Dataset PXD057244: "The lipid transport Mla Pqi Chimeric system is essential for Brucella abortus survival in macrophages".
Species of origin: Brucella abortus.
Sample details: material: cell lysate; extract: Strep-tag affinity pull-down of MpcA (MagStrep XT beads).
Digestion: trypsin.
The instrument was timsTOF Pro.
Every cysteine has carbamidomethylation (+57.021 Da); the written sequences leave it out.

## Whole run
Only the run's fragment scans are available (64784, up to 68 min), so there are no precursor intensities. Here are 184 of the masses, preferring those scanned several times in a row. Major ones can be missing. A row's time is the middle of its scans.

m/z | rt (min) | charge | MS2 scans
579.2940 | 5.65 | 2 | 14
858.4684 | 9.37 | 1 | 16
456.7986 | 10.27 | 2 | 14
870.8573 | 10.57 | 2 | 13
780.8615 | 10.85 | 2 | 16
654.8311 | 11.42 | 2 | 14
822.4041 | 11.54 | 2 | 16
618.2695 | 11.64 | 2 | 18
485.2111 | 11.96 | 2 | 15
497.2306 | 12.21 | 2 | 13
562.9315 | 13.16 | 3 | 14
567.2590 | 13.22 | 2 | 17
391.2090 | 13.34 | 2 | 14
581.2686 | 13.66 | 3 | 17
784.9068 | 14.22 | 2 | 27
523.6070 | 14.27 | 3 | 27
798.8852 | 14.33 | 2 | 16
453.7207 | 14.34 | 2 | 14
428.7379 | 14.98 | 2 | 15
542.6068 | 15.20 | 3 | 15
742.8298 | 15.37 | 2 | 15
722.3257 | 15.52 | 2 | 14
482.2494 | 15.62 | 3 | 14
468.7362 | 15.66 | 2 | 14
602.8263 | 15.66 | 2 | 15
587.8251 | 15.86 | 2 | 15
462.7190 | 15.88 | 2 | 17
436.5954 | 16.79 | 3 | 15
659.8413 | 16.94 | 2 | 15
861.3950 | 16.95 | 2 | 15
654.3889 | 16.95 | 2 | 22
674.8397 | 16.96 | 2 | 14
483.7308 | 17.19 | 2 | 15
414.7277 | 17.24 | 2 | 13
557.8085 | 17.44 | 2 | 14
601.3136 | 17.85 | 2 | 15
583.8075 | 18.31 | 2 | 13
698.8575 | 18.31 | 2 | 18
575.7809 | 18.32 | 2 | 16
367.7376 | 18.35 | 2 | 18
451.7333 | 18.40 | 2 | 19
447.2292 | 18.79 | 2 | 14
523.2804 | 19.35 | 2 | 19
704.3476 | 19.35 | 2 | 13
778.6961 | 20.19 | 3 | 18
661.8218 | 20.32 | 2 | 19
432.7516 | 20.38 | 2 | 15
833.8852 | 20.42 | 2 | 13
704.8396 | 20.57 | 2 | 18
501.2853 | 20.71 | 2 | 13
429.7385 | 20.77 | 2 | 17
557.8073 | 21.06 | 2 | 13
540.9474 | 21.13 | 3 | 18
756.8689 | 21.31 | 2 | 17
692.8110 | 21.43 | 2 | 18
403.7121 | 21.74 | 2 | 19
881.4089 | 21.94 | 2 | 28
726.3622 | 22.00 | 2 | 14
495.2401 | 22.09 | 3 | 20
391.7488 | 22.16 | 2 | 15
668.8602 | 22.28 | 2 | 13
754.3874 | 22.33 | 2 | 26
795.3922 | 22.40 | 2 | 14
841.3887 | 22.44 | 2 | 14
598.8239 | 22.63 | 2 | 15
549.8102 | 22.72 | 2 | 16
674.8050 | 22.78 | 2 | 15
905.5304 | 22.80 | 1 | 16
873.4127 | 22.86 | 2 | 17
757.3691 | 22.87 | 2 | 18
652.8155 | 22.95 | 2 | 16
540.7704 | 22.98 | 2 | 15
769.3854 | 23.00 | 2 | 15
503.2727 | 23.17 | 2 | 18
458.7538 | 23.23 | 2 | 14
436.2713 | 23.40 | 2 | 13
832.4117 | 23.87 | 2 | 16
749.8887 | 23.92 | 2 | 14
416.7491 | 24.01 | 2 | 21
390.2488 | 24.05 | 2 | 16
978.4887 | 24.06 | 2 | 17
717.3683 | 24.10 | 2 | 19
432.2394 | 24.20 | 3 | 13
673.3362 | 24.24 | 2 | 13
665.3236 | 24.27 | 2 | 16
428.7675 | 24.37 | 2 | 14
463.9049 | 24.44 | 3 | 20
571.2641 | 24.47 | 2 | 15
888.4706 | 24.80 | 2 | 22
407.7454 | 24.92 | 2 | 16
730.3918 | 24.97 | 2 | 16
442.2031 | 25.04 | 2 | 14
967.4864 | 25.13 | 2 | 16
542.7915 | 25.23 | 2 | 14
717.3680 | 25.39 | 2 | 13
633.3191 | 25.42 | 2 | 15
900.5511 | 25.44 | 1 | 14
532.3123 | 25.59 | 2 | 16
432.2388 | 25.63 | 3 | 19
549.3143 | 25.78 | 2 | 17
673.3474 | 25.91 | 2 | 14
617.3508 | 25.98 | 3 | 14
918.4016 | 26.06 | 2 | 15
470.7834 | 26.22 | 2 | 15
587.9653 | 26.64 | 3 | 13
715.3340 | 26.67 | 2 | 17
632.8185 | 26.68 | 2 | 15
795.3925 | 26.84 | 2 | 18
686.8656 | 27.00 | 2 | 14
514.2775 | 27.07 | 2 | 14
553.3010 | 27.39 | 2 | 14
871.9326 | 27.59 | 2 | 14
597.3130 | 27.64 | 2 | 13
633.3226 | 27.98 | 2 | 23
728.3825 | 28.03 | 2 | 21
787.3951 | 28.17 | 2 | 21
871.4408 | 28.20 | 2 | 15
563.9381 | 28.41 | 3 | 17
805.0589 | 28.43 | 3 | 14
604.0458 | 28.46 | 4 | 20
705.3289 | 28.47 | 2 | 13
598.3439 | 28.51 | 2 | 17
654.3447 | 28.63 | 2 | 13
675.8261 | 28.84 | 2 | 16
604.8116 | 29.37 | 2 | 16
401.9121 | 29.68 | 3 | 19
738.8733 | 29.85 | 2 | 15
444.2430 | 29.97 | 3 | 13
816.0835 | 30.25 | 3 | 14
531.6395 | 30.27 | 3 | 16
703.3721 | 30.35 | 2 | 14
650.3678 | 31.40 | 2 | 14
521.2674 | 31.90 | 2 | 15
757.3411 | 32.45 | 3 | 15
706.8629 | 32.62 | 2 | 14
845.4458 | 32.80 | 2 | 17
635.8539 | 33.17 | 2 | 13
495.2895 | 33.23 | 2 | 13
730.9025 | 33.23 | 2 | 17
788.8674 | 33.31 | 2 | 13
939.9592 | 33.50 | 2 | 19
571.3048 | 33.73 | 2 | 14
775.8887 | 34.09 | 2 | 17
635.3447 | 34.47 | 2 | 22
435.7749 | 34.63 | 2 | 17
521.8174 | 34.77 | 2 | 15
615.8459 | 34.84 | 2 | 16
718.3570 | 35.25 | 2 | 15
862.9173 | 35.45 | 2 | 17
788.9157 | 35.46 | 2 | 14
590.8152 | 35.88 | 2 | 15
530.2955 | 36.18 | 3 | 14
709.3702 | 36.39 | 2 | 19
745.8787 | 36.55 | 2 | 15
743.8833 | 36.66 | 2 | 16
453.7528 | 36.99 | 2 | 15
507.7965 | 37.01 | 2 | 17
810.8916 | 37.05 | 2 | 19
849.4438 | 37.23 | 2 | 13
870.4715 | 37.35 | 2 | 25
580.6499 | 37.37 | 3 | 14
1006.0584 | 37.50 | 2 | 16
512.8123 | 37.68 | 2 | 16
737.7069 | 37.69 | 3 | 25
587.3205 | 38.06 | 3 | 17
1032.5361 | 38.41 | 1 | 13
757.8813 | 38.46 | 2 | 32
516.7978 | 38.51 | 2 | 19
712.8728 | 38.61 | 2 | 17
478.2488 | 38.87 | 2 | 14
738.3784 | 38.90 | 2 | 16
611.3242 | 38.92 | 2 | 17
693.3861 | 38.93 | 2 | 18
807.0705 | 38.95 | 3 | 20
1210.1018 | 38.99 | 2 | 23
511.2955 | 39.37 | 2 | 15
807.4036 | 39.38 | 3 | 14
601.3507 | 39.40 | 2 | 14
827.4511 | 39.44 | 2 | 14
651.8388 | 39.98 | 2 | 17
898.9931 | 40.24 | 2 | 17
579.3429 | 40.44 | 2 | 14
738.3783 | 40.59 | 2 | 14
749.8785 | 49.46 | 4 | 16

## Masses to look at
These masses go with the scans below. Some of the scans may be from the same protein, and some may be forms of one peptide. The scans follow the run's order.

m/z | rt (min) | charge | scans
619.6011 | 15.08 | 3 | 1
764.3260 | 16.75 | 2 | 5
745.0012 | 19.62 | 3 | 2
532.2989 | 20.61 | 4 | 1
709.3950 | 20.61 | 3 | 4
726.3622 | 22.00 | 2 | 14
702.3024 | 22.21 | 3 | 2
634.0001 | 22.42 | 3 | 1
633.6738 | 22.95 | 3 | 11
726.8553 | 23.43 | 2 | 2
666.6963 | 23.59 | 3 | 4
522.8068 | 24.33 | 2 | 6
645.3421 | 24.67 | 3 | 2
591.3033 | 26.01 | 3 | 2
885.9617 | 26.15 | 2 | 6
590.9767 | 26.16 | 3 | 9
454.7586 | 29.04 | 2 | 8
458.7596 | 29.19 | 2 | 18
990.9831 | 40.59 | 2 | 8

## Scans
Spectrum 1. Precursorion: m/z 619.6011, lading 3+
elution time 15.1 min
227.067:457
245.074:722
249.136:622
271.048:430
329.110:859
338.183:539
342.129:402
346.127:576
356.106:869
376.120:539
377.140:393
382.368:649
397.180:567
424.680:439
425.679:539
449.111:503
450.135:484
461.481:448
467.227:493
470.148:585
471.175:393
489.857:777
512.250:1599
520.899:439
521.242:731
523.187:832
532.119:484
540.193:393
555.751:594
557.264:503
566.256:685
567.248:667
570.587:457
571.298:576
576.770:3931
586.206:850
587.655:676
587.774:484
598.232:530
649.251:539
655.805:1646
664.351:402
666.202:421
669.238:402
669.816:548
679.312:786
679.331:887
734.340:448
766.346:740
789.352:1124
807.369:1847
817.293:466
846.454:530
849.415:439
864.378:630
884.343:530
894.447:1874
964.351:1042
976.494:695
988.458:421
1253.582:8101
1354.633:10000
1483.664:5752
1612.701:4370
Matched peaks:
1354.633  y11
1253.582  y10
1483.664  y12
1612.701  y13
576.770  y9²⁺
894.447  y7
512.250  y8²⁺
356.106  b3-H2O
586.206  b5-H2O
245.074  b2
864.378  y14²⁺
346.127  a3
338.183  y2
467.227  y3
227.067  b2-H2O
Assignment: EDEETTEEAAREEYR
Match confidence: 0.99
Source protein: Trigger factor (tig, Q57DK9)

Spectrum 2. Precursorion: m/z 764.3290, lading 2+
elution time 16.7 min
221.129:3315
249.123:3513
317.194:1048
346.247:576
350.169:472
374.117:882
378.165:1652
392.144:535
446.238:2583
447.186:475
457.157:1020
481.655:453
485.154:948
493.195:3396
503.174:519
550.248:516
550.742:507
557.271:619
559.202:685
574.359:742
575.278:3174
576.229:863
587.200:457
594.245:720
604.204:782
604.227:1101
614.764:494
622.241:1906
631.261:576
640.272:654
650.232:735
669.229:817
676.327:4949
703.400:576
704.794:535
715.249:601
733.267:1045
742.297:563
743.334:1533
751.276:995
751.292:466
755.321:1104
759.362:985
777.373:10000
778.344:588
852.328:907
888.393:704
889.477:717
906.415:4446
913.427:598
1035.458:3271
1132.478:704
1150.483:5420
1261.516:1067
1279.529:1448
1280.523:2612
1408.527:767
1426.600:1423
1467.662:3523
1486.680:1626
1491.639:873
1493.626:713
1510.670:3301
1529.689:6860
Matched peaks:
777.373  y7
1150.483  y10
676.327  y6
906.415  y8
249.123  b2
493.195  b4
221.129  a2
1035.458  y9
575.278  y5
446.238  y4
622.241  b5
378.165  b3
1279.529  y11
1426.600  y12
755.321  p-H2O²⁺
604.227  b5-H2O
1261.516  y11-H2O
317.194  y3
733.267  b6-H2O
751.276  b6
759.362  y7-H2O
852.328  b7
374.117  int(EDE)
594.245  a5
1132.478  y10-H2O
640.272  y11²⁺
557.271  y5-H2O
631.261  y11-H2O²⁺
392.144  int(FED)
704.794  y12-H2O²⁺
350.169  a3
Assignment: TFEDEETTEEAAR
Match confidence: 0.99
Source protein: Trigger factor (tig, Q57DK9)

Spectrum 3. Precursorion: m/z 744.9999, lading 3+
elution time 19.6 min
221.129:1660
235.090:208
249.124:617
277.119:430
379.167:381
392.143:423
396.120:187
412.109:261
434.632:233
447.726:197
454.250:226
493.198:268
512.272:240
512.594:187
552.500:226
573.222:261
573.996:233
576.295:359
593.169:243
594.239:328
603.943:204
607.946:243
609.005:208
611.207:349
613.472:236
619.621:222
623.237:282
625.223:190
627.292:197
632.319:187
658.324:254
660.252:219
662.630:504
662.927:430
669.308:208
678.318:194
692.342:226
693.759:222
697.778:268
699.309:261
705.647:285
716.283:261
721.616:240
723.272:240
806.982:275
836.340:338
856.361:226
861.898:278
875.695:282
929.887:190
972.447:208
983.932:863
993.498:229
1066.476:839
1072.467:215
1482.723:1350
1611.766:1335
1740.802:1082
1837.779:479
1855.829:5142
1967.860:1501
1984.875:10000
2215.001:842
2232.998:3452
Relative to scan 2, this peptide measures about 705.33 Da heavier. Shared peaks include that scan's b2 and b4. Moved by the same mass: that scan's y7 to 1482.723 (y12 here), y8 to 1611.766 (y13 here), y9 to 1740.802 (y14 here), y10 to 1855.829 (y15 here), y11 to 1984.875 (y16 here).
Matched peaks:
1984.875  y16
1855.829  y15
2232.998  p
221.129  a2
1967.860  y16-NH3
1482.723  y12
1611.766  y13
1740.802  y14
983.932  y16-H2O²⁺
1066.476  y17²⁺
249.124  b2
277.119  int(FE)
392.143  int(FED)
576.295  y9²⁺
861.898  y14-H2O²⁺
493.198  b4
Assignment: TFEDEETTEEAAREEYRK
Match confidence: 0.90
Source protein: Trigger factor (tig, Q57DK9)

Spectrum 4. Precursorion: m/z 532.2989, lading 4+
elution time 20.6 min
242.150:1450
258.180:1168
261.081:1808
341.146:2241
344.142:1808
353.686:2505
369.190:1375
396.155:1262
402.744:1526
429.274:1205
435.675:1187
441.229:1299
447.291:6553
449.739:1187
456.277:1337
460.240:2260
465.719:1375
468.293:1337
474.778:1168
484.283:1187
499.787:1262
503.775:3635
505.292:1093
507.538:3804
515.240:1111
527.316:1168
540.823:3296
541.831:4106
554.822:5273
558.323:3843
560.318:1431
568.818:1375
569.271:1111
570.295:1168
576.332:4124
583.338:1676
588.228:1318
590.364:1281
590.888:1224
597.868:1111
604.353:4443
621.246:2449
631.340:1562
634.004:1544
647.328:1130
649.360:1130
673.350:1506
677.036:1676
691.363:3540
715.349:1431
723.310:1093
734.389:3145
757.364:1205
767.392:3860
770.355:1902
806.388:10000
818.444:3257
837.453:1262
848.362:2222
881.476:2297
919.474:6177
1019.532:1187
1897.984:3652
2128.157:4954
Matched peaks:
806.388  y7
447.291  y4
919.474  y8
554.822  b10²⁺
604.353  b11²⁺
576.332  y5
558.323  y5-H2O
691.363  y6
460.240  y8²⁺
341.146  int(PNE)
344.142  int(LDD)
673.350  y6-H2O
456.277  b4
429.274  y4-H2O
258.180  y2-NH3
527.316  b5
Assignment: VKEVAKPNELVLDDETAKK
Match confidence: 0.90
Source protein: Trigger factor (tig, Q57DK9)

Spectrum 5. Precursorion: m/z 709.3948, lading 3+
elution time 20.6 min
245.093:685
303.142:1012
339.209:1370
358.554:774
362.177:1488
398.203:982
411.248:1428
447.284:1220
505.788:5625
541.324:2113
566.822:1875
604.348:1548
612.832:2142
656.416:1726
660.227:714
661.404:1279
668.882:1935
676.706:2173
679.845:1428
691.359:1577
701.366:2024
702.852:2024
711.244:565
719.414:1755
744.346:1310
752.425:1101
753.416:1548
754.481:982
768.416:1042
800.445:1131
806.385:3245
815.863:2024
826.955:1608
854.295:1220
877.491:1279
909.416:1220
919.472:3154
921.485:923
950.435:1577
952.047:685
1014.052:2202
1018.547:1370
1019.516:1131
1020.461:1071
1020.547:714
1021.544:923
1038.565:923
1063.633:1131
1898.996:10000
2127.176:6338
Same neutral mass as scan 4, in a different charge state and at about the same time. The peaks in common include scan 4's b11²⁺, y4, y6, y7 and y8.
Matched peaks:
1898.996  y17
806.385  y7
919.472  y8
1014.052  y18²⁺
826.955  y15-H2O²⁺
691.359  y6
604.348  b11²⁺
1018.547  y9
447.284  y4
800.445  y14²⁺
Assignment: VKEVAKPNELVLDDETAKK
Match confidence: 0.90
Source protein: Trigger factor (tig, Q57DK9)

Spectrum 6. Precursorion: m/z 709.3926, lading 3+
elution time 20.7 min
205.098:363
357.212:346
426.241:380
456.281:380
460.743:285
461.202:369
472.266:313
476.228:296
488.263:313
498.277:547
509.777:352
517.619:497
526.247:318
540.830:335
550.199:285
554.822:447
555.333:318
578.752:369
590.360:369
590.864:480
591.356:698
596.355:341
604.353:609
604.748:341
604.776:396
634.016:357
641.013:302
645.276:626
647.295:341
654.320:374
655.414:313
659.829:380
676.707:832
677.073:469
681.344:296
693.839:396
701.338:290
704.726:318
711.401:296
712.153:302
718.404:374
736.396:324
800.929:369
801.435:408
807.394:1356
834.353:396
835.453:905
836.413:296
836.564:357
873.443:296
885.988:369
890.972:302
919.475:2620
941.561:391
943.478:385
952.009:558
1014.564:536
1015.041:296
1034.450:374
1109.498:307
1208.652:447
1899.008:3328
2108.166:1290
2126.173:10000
Same precursor as scan 5 and at about the same time. Recurring here: scan 5's b11²⁺, y8 and y17.
Matched peaks:
2126.173  p
1899.008  y17
919.475  y8
604.353  b11²⁺
498.277  b9²⁺
554.822  b10²⁺
456.281  b4
718.404  b13²⁺
509.777  y9²⁺
357.212  b3
736.396  y13²⁺
655.414  b6
890.972  b16²⁺
Assignment: VKEVAKPNELVLDDETAKK
Match confidence: 0.99
Source protein: Trigger factor (tig, Q57DK9)

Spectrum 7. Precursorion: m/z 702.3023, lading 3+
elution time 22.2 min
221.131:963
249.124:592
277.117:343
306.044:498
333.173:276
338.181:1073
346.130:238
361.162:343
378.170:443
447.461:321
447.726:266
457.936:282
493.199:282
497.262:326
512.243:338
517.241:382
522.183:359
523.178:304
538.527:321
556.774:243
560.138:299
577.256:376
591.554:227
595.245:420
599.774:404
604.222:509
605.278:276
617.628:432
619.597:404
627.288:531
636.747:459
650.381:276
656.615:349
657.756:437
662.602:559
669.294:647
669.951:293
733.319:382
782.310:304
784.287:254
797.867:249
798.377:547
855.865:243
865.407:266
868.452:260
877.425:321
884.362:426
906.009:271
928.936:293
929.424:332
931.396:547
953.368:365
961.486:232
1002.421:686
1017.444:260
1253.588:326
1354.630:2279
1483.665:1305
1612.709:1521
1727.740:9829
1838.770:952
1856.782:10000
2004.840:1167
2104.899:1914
Against scan 3, the neutral mass is about 128.09 Da lighter. Shared peaks include that scan's b2 and b4. Moved by the same mass, divided by the ion's charge: scan 3's y9²⁺ to 512.243 (y8²⁺ here), y12 to 1354.630 (y11 here), y13 to 1483.665 (y12 here), y14 to 1612.709 (y13 here), y15 to 1727.740 (y14 here).
Matched peaks:
1856.782  y15
1727.740  y14
1354.630  y11
2104.899  p
1612.709  y13
1483.665  y12
338.181  y2
221.131  a2
1838.770  y15-H2O
1002.421  y16²⁺
669.294  y11-NH3²⁺
249.124  b2
627.288  y10²⁺
604.222  b5-H2O
378.170  b3
884.362  b15²⁺
619.597  y15³⁺
733.319  y12-H2O²⁺
953.368  b8
277.117  int(FE)
512.243  y8²⁺
1253.588  y10
877.425  y7-NH3
493.199  b4
447.726  y7²⁺
797.867  y13-H2O²⁺
855.865  y14-NH3²⁺
Assignment: TFEDEETTEEAAREEYR
Match confidence: 0.99
Source protein: Trigger factor (tig, Q57DK9)

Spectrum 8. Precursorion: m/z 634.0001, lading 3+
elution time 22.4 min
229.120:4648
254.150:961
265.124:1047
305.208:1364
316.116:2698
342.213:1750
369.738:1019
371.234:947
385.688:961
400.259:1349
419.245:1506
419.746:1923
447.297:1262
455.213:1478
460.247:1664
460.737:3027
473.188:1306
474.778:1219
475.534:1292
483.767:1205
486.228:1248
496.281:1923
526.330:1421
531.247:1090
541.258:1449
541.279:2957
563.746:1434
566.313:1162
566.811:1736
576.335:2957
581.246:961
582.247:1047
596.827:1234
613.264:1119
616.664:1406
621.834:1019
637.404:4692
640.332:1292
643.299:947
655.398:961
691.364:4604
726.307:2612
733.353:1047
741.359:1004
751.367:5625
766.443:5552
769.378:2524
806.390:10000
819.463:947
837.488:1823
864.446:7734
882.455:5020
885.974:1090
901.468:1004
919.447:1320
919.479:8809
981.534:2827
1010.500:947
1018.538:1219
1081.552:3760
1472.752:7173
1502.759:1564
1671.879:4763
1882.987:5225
Against scan 5, the neutral mass is about 226.18 Da lighter. Recurring here: that scan's y6, y7, y8 and y9.
Matched peaks:
806.390  y7
919.479  y8
864.446  b8-H2O
1472.752  y13
751.367  b7-H2O
882.455  b8
1671.879  y15
229.120  b2
691.364  y6
576.335  y5
981.534  b9
769.378  b7
460.247  y8²⁺
455.213  int(PN(+0.98)EL)
473.188  int(LDDE)
640.332  b6
447.297  y4
1018.538  y9
566.313  y10²⁺
885.974  y16²⁺
621.834  y11-H2O²⁺
901.468  y8-H2O
254.150  b5-H2O²⁺
Assignment: EVAKPN(+0.98)ELVLDDETAKK
Match confidence: 0.98
Source protein: Trigger factor (tig, Q57DK9)

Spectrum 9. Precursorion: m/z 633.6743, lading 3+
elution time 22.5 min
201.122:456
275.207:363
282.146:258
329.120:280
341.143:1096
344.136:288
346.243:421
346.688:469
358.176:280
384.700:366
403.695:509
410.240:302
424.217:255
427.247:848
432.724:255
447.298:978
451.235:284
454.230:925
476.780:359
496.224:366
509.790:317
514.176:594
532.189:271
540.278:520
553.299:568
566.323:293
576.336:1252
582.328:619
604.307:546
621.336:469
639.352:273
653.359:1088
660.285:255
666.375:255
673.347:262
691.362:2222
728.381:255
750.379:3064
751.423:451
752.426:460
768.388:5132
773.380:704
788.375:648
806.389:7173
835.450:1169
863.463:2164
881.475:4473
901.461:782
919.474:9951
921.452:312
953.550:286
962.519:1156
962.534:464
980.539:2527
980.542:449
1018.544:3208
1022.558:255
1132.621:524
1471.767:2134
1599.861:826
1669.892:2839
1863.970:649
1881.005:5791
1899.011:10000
Against scan 8, this peptide measures about 0.98 Da lighter. Shared peaks include scan 8's y4, y5, y6, y7, y8, y9 and y10²⁺. Moved by the same mass: that scan's b6 to 639.352, b7 to 768.388, b8 to 881.475, b9 to 980.542, y13 to 1471.767.
Matched peaks:
1899.011  p
919.474  y8
806.389  y7
768.388  b7
881.475  b8
1018.544  y9
750.379  b7-H2O
691.362  y6
863.463  b8-H2O
1471.767  y13
576.336  y5
447.298  y4
454.230  int(PNEL)
1599.861  y14
901.461  y8-H2O
788.375  y7-H2O
553.299  int(PNELV)
403.695  y7²⁺
621.336  b6-H2O
962.534  b9-H2O
201.122  a2
980.542  b9
346.243  y3
384.700  b7²⁺
275.207  y2
410.240  b4-H2O
566.323  y10²⁺
451.235  y8-H2O²⁺
639.352  b6
673.347  y6-H2O
282.146  b3-H2O
432.724  b8-NH3²⁺
Assignment: EVAKPNELVLDDETAKK
Match confidence: 0.99
Source protein: Trigger factor (tig, Q57DK9)

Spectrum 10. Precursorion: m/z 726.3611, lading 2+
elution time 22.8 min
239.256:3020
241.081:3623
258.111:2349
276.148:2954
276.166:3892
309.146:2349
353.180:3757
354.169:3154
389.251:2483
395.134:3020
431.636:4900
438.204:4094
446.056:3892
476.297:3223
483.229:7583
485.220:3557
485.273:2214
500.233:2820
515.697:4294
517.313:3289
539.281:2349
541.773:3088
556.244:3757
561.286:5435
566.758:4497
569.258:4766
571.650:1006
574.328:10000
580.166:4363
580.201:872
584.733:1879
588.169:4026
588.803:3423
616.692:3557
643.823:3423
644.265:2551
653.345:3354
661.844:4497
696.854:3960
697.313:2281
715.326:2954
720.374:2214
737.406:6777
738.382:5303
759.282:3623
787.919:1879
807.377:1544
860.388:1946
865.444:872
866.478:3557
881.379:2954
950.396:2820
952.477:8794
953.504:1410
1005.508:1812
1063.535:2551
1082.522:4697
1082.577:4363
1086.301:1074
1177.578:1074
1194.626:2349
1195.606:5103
Matched peaks:
574.328  y5
952.477  y8
737.406  y6
569.258  b5-H2O
661.844  y11²⁺
276.166  y2
353.180  b3-H2O
241.081  b2-NH3
588.803  y10-H2O²⁺
517.313  y4
354.169  b3-NH3
715.326  b6
500.233  b4
1063.535  y9-H2O
389.251  y3
258.111  b2
1194.626  y10
697.313  b6-H2O
720.374  y6-NH3
860.388  b7-H2O
1177.578  y10-NH3
865.444  y7
Assignment: EQIESQYGQITR
Match confidence: 0.99
Source protein: Trigger factor (tig, Q57DK9)

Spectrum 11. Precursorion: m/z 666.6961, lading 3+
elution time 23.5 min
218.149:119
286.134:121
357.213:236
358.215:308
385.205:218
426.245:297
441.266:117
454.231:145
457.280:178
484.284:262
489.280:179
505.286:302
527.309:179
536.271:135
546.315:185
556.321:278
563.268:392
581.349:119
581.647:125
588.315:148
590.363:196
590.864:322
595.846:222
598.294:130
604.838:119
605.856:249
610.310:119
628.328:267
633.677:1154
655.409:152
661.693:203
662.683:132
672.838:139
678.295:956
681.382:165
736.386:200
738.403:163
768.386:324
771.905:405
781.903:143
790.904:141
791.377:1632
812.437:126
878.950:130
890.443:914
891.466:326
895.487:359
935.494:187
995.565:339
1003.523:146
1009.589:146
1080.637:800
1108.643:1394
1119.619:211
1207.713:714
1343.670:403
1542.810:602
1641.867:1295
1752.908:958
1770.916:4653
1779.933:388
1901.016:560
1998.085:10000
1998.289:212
Compared with scan 6, the neutral mass is about 128.09 Da lighter. The peaks in common include scan 6's b3 and b6. Shifted by that mass: scan 6's y8 to 791.377 (y7 here), y17 to 1770.916 (y16 here).
Matched peaks:
1998.085  p
1770.916  y16
791.377  y7
1108.643  b10
1641.867  y15
633.677  y17³⁺
1752.908  y16-H2O
678.295  y6
890.443  y8
1080.637  a10
1207.713  b11
1542.810  y14
771.905  y14²⁺
1343.670  y12
563.268  y5
995.565  b9
357.213  b3
595.846  b11-NH3²⁺
736.386  y13²⁺
546.315  b10-NH3²⁺
489.280  b9-H2O²⁺
527.309  b5
655.409  b6
1003.523  y9
454.231  int(PNEL)
812.437  y15-H2O²⁺
218.149  y2
Assignment: VKEVAKPNELVLDDETAK
Match confidence: 0.99
Source protein: Trigger factor (tig, Q57DK9)

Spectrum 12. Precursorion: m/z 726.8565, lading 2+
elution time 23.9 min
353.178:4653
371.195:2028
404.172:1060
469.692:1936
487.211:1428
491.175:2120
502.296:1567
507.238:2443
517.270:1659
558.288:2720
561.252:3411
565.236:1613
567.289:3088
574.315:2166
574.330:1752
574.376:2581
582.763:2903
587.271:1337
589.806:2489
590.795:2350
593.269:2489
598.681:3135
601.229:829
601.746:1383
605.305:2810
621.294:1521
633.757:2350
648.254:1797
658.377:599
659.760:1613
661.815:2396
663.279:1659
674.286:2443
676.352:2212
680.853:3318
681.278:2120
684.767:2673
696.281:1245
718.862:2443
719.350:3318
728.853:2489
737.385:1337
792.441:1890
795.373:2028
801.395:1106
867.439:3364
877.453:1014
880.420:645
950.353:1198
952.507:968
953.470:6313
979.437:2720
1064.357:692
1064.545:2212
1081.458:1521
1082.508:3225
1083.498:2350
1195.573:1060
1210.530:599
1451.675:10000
Matched peaks:
953.470  y8
353.178  b3-H2O
1082.508  y9
371.195  b3
574.330  y5
587.271  b5
737.385  y6
1195.573  y10
Assignment: EQIESQ(+0.98)YGQITR
Match confidence: 0.98
Source protein: Trigger factor (tig, Q57DK9)

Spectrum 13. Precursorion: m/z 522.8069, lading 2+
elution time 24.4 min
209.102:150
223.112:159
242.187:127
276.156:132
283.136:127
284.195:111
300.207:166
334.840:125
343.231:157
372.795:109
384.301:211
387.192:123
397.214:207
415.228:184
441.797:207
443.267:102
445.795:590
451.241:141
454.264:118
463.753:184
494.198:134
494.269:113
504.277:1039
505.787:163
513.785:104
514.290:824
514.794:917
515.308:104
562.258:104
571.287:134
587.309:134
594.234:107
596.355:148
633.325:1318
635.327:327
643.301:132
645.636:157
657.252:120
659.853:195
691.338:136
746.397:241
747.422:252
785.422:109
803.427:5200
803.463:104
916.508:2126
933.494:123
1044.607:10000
Matched peaks:
1044.607  p
803.427  y7
916.508  y8
633.325  y5
504.277  y4
514.794  p-NH3²⁺ M+1
514.290  p-NH3²⁺
746.397  y6
242.187  b2
284.195  int(LGI)
785.422  y7-H2O
Assignment: KLGIESLER
Match confidence: 0.99
Source protein: Trigger factor (tig, Q57DK9)

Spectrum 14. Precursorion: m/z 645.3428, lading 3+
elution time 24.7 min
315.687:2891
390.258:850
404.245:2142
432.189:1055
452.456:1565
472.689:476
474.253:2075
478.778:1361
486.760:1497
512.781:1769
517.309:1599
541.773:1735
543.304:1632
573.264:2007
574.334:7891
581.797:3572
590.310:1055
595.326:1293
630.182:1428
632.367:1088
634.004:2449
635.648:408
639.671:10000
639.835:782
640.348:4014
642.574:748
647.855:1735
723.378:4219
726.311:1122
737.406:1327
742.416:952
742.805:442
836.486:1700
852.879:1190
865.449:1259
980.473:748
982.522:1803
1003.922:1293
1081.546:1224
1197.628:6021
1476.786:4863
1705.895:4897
Against scan 10, the neutral mass is about 482.30 Da heavier. Recurring here: scan 10's y4, y5, y6 and y7. Moved by the same mass: that scan's b4 to 982.522 (b8 here), b6 to 1197.628 (b10 here).
Matched peaks:
639.671  p-NH3³⁺
574.334  y5
1197.628  b10
723.378  b6-NH3
982.522  b8
517.309  y4
737.406  y6
595.326  b5-NH3
865.449  y7
1081.546  y9
590.310  b10-H2O²⁺
Assignment: QVVREQIESQYGQITR
Match confidence: 0.90
Source protein: Trigger factor (tig, Q57DK9)

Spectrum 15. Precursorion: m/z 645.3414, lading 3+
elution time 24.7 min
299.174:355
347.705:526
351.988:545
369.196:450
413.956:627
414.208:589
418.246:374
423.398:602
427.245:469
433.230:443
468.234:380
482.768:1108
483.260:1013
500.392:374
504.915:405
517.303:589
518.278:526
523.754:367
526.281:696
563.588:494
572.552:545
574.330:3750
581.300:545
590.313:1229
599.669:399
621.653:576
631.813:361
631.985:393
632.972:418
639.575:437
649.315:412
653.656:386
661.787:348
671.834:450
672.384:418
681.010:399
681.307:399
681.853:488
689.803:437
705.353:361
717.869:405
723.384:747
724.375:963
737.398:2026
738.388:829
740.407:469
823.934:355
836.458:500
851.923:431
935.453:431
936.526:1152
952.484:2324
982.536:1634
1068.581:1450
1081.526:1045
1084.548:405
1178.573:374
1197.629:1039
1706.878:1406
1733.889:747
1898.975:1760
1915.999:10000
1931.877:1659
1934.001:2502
Same precursor as scan 14 and at about the same time. Shared peaks include scan 14's b8, b10, y4, y5, y6 and y9.
Matched peaks:
574.330  y5
1934.001  p
952.484  y8
737.398  y6
982.536  b8
1706.878  y14
590.313  b10-H2O²⁺
482.768  b8-H2O²⁺
1081.526  y9
1197.629  b10
483.260  b8-NH3²⁺
723.384  b6-NH3
526.281  b9-H2O²⁺
414.208  int(REQ)
517.303  y4
836.458  b7-NH3
427.245  b7²⁺
740.407  b6
369.196  y6²⁺
671.834  b11-H2O²⁺
433.230  y7²⁺
935.453  y8-NH3
468.234  y8-NH3²⁺
418.246  b7-H2O²⁺
299.174  int(GQI)
Assignment: QVVREQIESQYGQITR
Match confidence: 0.99
Source protein: Trigger factor (tig, Q57DK9)

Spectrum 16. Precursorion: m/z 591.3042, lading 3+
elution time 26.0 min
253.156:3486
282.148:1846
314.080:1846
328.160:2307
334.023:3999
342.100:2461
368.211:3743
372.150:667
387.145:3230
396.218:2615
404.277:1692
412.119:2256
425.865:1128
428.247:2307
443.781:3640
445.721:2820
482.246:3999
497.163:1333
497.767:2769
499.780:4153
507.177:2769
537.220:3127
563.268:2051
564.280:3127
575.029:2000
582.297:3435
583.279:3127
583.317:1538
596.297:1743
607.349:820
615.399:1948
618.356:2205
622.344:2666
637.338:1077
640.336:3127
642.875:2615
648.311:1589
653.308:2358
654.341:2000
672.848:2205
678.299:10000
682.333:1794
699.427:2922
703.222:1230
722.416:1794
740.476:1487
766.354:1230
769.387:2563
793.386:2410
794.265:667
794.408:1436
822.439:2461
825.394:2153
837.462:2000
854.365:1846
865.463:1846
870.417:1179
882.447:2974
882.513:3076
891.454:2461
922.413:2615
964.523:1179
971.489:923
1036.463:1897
Matched peaks:
678.299  y6
640.336  b6
882.447  b8
445.721  y8²⁺
769.387  b7
428.247  b4
563.268  y5
282.148  b3-H2O
Assignment: EVAKPN(+0.98)ELVLDDETAK
Match confidence: 0.35
Source protein: Trigger factor (tig, Q57DK9), if the peptide is right

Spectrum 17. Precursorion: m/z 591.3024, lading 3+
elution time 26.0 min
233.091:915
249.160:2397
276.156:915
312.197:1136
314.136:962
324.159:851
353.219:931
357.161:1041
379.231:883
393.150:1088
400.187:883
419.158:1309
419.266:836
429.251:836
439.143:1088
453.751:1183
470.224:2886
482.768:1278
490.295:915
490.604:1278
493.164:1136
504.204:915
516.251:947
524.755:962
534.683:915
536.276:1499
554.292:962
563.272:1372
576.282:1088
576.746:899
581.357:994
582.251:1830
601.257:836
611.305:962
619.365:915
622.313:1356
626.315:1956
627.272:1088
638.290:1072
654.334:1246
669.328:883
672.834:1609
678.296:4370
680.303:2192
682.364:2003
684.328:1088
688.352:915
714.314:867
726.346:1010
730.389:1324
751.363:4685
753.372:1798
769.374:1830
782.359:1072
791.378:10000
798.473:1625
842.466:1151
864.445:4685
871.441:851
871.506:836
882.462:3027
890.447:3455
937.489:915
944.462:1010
Against scan 8, the neutral mass is about 128.09 Da lighter. Shared peaks include that scan's b7 and b8. Moved by the same mass: that scan's y6 to 563.272 (y5 here), y7 to 678.296 (y6 here), y8 to 791.378 (y7 here), y9 to 890.447 (y8 here).
Matched peaks:
791.378  y7
751.363  b7-H2O
864.445  b8-H2O
678.296  y6
890.447  y8
882.462  b8
470.224  int(KPN(+0.98)E)
769.374  b7
672.834  y12²⁺
563.272  y5
622.313  b6-H2O
654.334  b12-NH3²⁺
Assignment: EVAKPN(+0.98)ELVLDDETAK
Match confidence: 0.85
Source protein: Trigger factor (tig, Q57DK9)

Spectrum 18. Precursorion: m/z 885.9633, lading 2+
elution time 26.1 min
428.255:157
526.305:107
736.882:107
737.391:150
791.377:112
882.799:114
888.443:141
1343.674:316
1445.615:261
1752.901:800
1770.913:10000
Against scan 11, this peptide measures about 227.15 Da lighter. Recurring here: scan 11's y7 and y12. Shifted by that mass: that scan's b6 to 428.255 (b4 here).
Matched peaks:
1770.913  p
1343.674  y12
428.255  b4
791.377  y7
Assignment: EVAKPNELVLDDETAK
Match confidence: 0.60
Source protein: Trigger factor (tig, Q57DK9), if the peptide is right

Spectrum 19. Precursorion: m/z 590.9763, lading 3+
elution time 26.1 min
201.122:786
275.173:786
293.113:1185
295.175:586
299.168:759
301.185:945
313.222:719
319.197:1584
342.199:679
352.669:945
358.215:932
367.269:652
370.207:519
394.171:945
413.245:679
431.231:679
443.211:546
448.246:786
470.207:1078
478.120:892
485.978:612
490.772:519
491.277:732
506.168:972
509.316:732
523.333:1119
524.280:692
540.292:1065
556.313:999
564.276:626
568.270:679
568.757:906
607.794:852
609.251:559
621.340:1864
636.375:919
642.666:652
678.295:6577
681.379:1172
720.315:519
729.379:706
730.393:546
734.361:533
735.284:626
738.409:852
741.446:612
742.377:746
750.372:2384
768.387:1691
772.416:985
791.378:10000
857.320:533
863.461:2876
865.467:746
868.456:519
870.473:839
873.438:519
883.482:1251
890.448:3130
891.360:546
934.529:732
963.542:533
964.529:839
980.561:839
Compared with scan 17, this peptide measures about 0.98 Da lighter. Recurring here: that scan's y6, y7 and y8. Shifted by that mass: scan 17's b7 to 768.387.
Matched peaks:
791.378  y7
678.295  y6
890.448  y8
863.461  b8-H2O
750.372  b7-H2O
621.340  b6-H2O
768.387  b7
319.197  y3
301.185  y3-H2O
201.122  a2
448.246  y4
342.199  int(ELV)
443.211  int(VLDD)
490.772  b9²⁺
Assignment: EVAKPNELVLDDETAK
Match confidence: 0.90
Source protein: Trigger factor (tig, Q57DK9)

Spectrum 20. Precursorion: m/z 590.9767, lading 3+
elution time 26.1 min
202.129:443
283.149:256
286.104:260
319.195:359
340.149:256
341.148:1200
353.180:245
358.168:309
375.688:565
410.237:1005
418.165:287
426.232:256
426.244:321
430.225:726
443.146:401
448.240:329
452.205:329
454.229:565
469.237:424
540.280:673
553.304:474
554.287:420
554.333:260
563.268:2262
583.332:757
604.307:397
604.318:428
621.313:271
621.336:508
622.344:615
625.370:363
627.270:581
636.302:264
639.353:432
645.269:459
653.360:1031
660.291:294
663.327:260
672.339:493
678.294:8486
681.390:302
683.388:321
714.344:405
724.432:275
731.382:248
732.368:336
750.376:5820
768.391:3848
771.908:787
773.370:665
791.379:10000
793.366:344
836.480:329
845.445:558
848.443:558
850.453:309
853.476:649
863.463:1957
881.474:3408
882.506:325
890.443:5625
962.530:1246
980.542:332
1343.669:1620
The same precursor as scan 19 and at about the same time. Shared peaks include scan 19's b7, y3, y4, y6, y7 and y8.
Matched peaks:
791.379  y7
678.294  y6
750.376  b7-H2O
890.443  y8
768.391  b7
881.474  b8
563.268  y5
863.463  b8-H2O
1343.669  y12
962.530  b9-H2O
341.148  int(PNE)
410.237  b4-H2O
771.908  y14²⁺
773.370  y7-H2O
853.476  a8
454.229  int(PNEL)
621.336  b6-H2O
672.339  y12²⁺
639.353  b6
319.195  y3
980.542  b9
448.240  y4
663.327  y12-H2O²⁺
Assignment: EVAKPNELVLDDETAK
Match confidence: 0.99
Source protein: Trigger factor (tig, Q57DK9)

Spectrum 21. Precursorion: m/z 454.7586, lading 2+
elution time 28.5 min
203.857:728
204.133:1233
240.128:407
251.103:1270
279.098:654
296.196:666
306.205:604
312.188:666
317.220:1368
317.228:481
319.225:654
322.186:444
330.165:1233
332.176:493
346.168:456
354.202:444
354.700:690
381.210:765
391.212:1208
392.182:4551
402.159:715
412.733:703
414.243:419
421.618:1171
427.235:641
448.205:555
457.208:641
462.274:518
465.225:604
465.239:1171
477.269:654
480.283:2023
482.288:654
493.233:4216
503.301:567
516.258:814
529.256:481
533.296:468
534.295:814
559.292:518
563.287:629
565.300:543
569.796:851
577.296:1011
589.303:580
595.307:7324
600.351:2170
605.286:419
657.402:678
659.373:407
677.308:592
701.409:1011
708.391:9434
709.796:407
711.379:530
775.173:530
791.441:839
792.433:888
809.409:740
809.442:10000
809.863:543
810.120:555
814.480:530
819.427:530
Matched peaks:
809.442  y7
708.391  y6
595.307  y5
392.182  int(IDY)
480.283  y4
317.220  y3
251.103  int(DY-CO)
204.133  y2
330.165  int(TID)
577.296  y5-H2O
791.441  y7-H2O
354.700  y6²⁺
296.196  b3-H2O
279.098  int(DY)
462.274  y4-H2O
Assignment: VTIDYLGK
Match confidence: 0.99
Source protein: Trigger factor (tig, Q57DK9)

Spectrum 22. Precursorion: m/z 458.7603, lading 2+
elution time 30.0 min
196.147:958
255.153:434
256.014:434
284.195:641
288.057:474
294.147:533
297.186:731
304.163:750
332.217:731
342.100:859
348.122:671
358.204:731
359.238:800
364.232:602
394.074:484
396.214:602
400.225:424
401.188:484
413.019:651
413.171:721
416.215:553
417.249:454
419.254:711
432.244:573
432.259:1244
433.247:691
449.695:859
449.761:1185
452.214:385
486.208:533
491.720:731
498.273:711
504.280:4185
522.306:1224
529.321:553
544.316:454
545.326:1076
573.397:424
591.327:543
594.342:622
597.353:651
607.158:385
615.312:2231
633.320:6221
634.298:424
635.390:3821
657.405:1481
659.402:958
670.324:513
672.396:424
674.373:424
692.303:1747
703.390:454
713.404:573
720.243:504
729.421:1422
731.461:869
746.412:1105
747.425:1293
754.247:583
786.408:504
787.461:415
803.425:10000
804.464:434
Against scan 13, the neutral mass is about 128.09 Da lighter. Shared peaks include scan 13's y4, y5, y6 and y7.
Matched peaks:
803.425  y7
633.320  y5
504.280  y4
615.312  y5-H2O
449.761  p-H2O²⁺
746.412  y6
304.163  y2
284.195  b3
786.408  y7-NH3
417.249  y3
400.225  y3-NH3
Assignment: LGIESLER
Match confidence: 0.99
Source protein: Trigger factor (tig, Q57DK9)

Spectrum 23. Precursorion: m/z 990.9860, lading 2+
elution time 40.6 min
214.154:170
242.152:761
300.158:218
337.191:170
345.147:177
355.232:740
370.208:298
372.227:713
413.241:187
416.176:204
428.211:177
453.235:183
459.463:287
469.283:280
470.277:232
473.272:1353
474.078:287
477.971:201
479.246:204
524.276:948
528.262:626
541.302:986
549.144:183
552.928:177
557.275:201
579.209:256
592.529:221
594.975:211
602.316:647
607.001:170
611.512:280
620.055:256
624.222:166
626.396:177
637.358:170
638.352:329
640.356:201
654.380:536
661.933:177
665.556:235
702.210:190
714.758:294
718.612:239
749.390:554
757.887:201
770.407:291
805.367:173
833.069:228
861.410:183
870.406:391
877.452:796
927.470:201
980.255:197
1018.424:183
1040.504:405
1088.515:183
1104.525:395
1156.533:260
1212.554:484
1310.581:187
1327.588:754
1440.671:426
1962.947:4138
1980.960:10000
Matched peaks:
1980.960  p
473.272  y4
541.302  b5
524.276  b5-NH3
877.452  y7
242.152  b2
1327.588  y11
355.232  b3
372.227  y3
602.316  y5
749.390  y6
654.380  b6
1212.554  y10
1440.671  y12
1040.504  y8
1104.525  b10
870.406  y15²⁺
300.158  int(LDA)
413.241  int(ILDA)
453.235  b4-NH3
861.410  y15-H2O²⁺
805.367  y14-NH3²⁺
214.154  a2
637.358  b6-NH3
Assignment: QILDALDGDYQFETPQK
Match confidence: 0.99
Source protein: Trigger factor (tig, Q57DK9)

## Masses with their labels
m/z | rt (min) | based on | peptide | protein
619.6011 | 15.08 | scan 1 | EDEETTEEAAREEYR | tig
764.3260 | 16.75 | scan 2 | TFEDEETTEEAAR | tig
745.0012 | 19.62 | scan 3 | TFEDEETTEEAAREEYRK | tig
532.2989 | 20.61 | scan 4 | VKEVAKPNELVLDDETAKK | tig
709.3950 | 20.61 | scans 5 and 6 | VKEVAKPNELVLDDETAKK | tig
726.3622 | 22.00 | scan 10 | EQIESQYGQITR | tig
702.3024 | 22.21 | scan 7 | TFEDEETTEEAAREEYR | tig
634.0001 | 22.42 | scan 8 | EVAKPN(+0.98)ELVLDDETAKK | tig
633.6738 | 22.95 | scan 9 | EVAKPNELVLDDETAKK | tig
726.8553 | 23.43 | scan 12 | EQIESQ(+0.98)YGQITR | tig
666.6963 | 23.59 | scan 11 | VKEVAKPNELVLDDETAK | tig
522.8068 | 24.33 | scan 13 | KLGIESLER | tig
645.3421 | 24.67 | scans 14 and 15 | QVVREQIESQYGQITR | tig
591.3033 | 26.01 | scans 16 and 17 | EVAKPN(+0.98)ELVLDDETAK | tig
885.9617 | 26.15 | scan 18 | EVAKPNELVLDDETAK (uncertain) | tig, if the peptide is right
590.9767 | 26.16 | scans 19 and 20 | EVAKPNELVLDDETAK | tig
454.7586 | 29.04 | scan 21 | VTIDYLGK | tig
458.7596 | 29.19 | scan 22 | LGIESLER | tig
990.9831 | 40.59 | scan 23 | QILDALDGDYQFETPQK | tig

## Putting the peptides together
- Scans 1, 2, 3, 4, 5, 6, 7, 8, 9, 10, 11, 12, 13, 14, 15, 17, 19, 20, 21, 22 and 23: 14 peptides of Trigger factor (tig, Q57DK9). These scans cover residues 172-179, 245-271, 274-289, 295-311 and 334-351 of its 471 residues. Scans 16 and 18 may belong here too.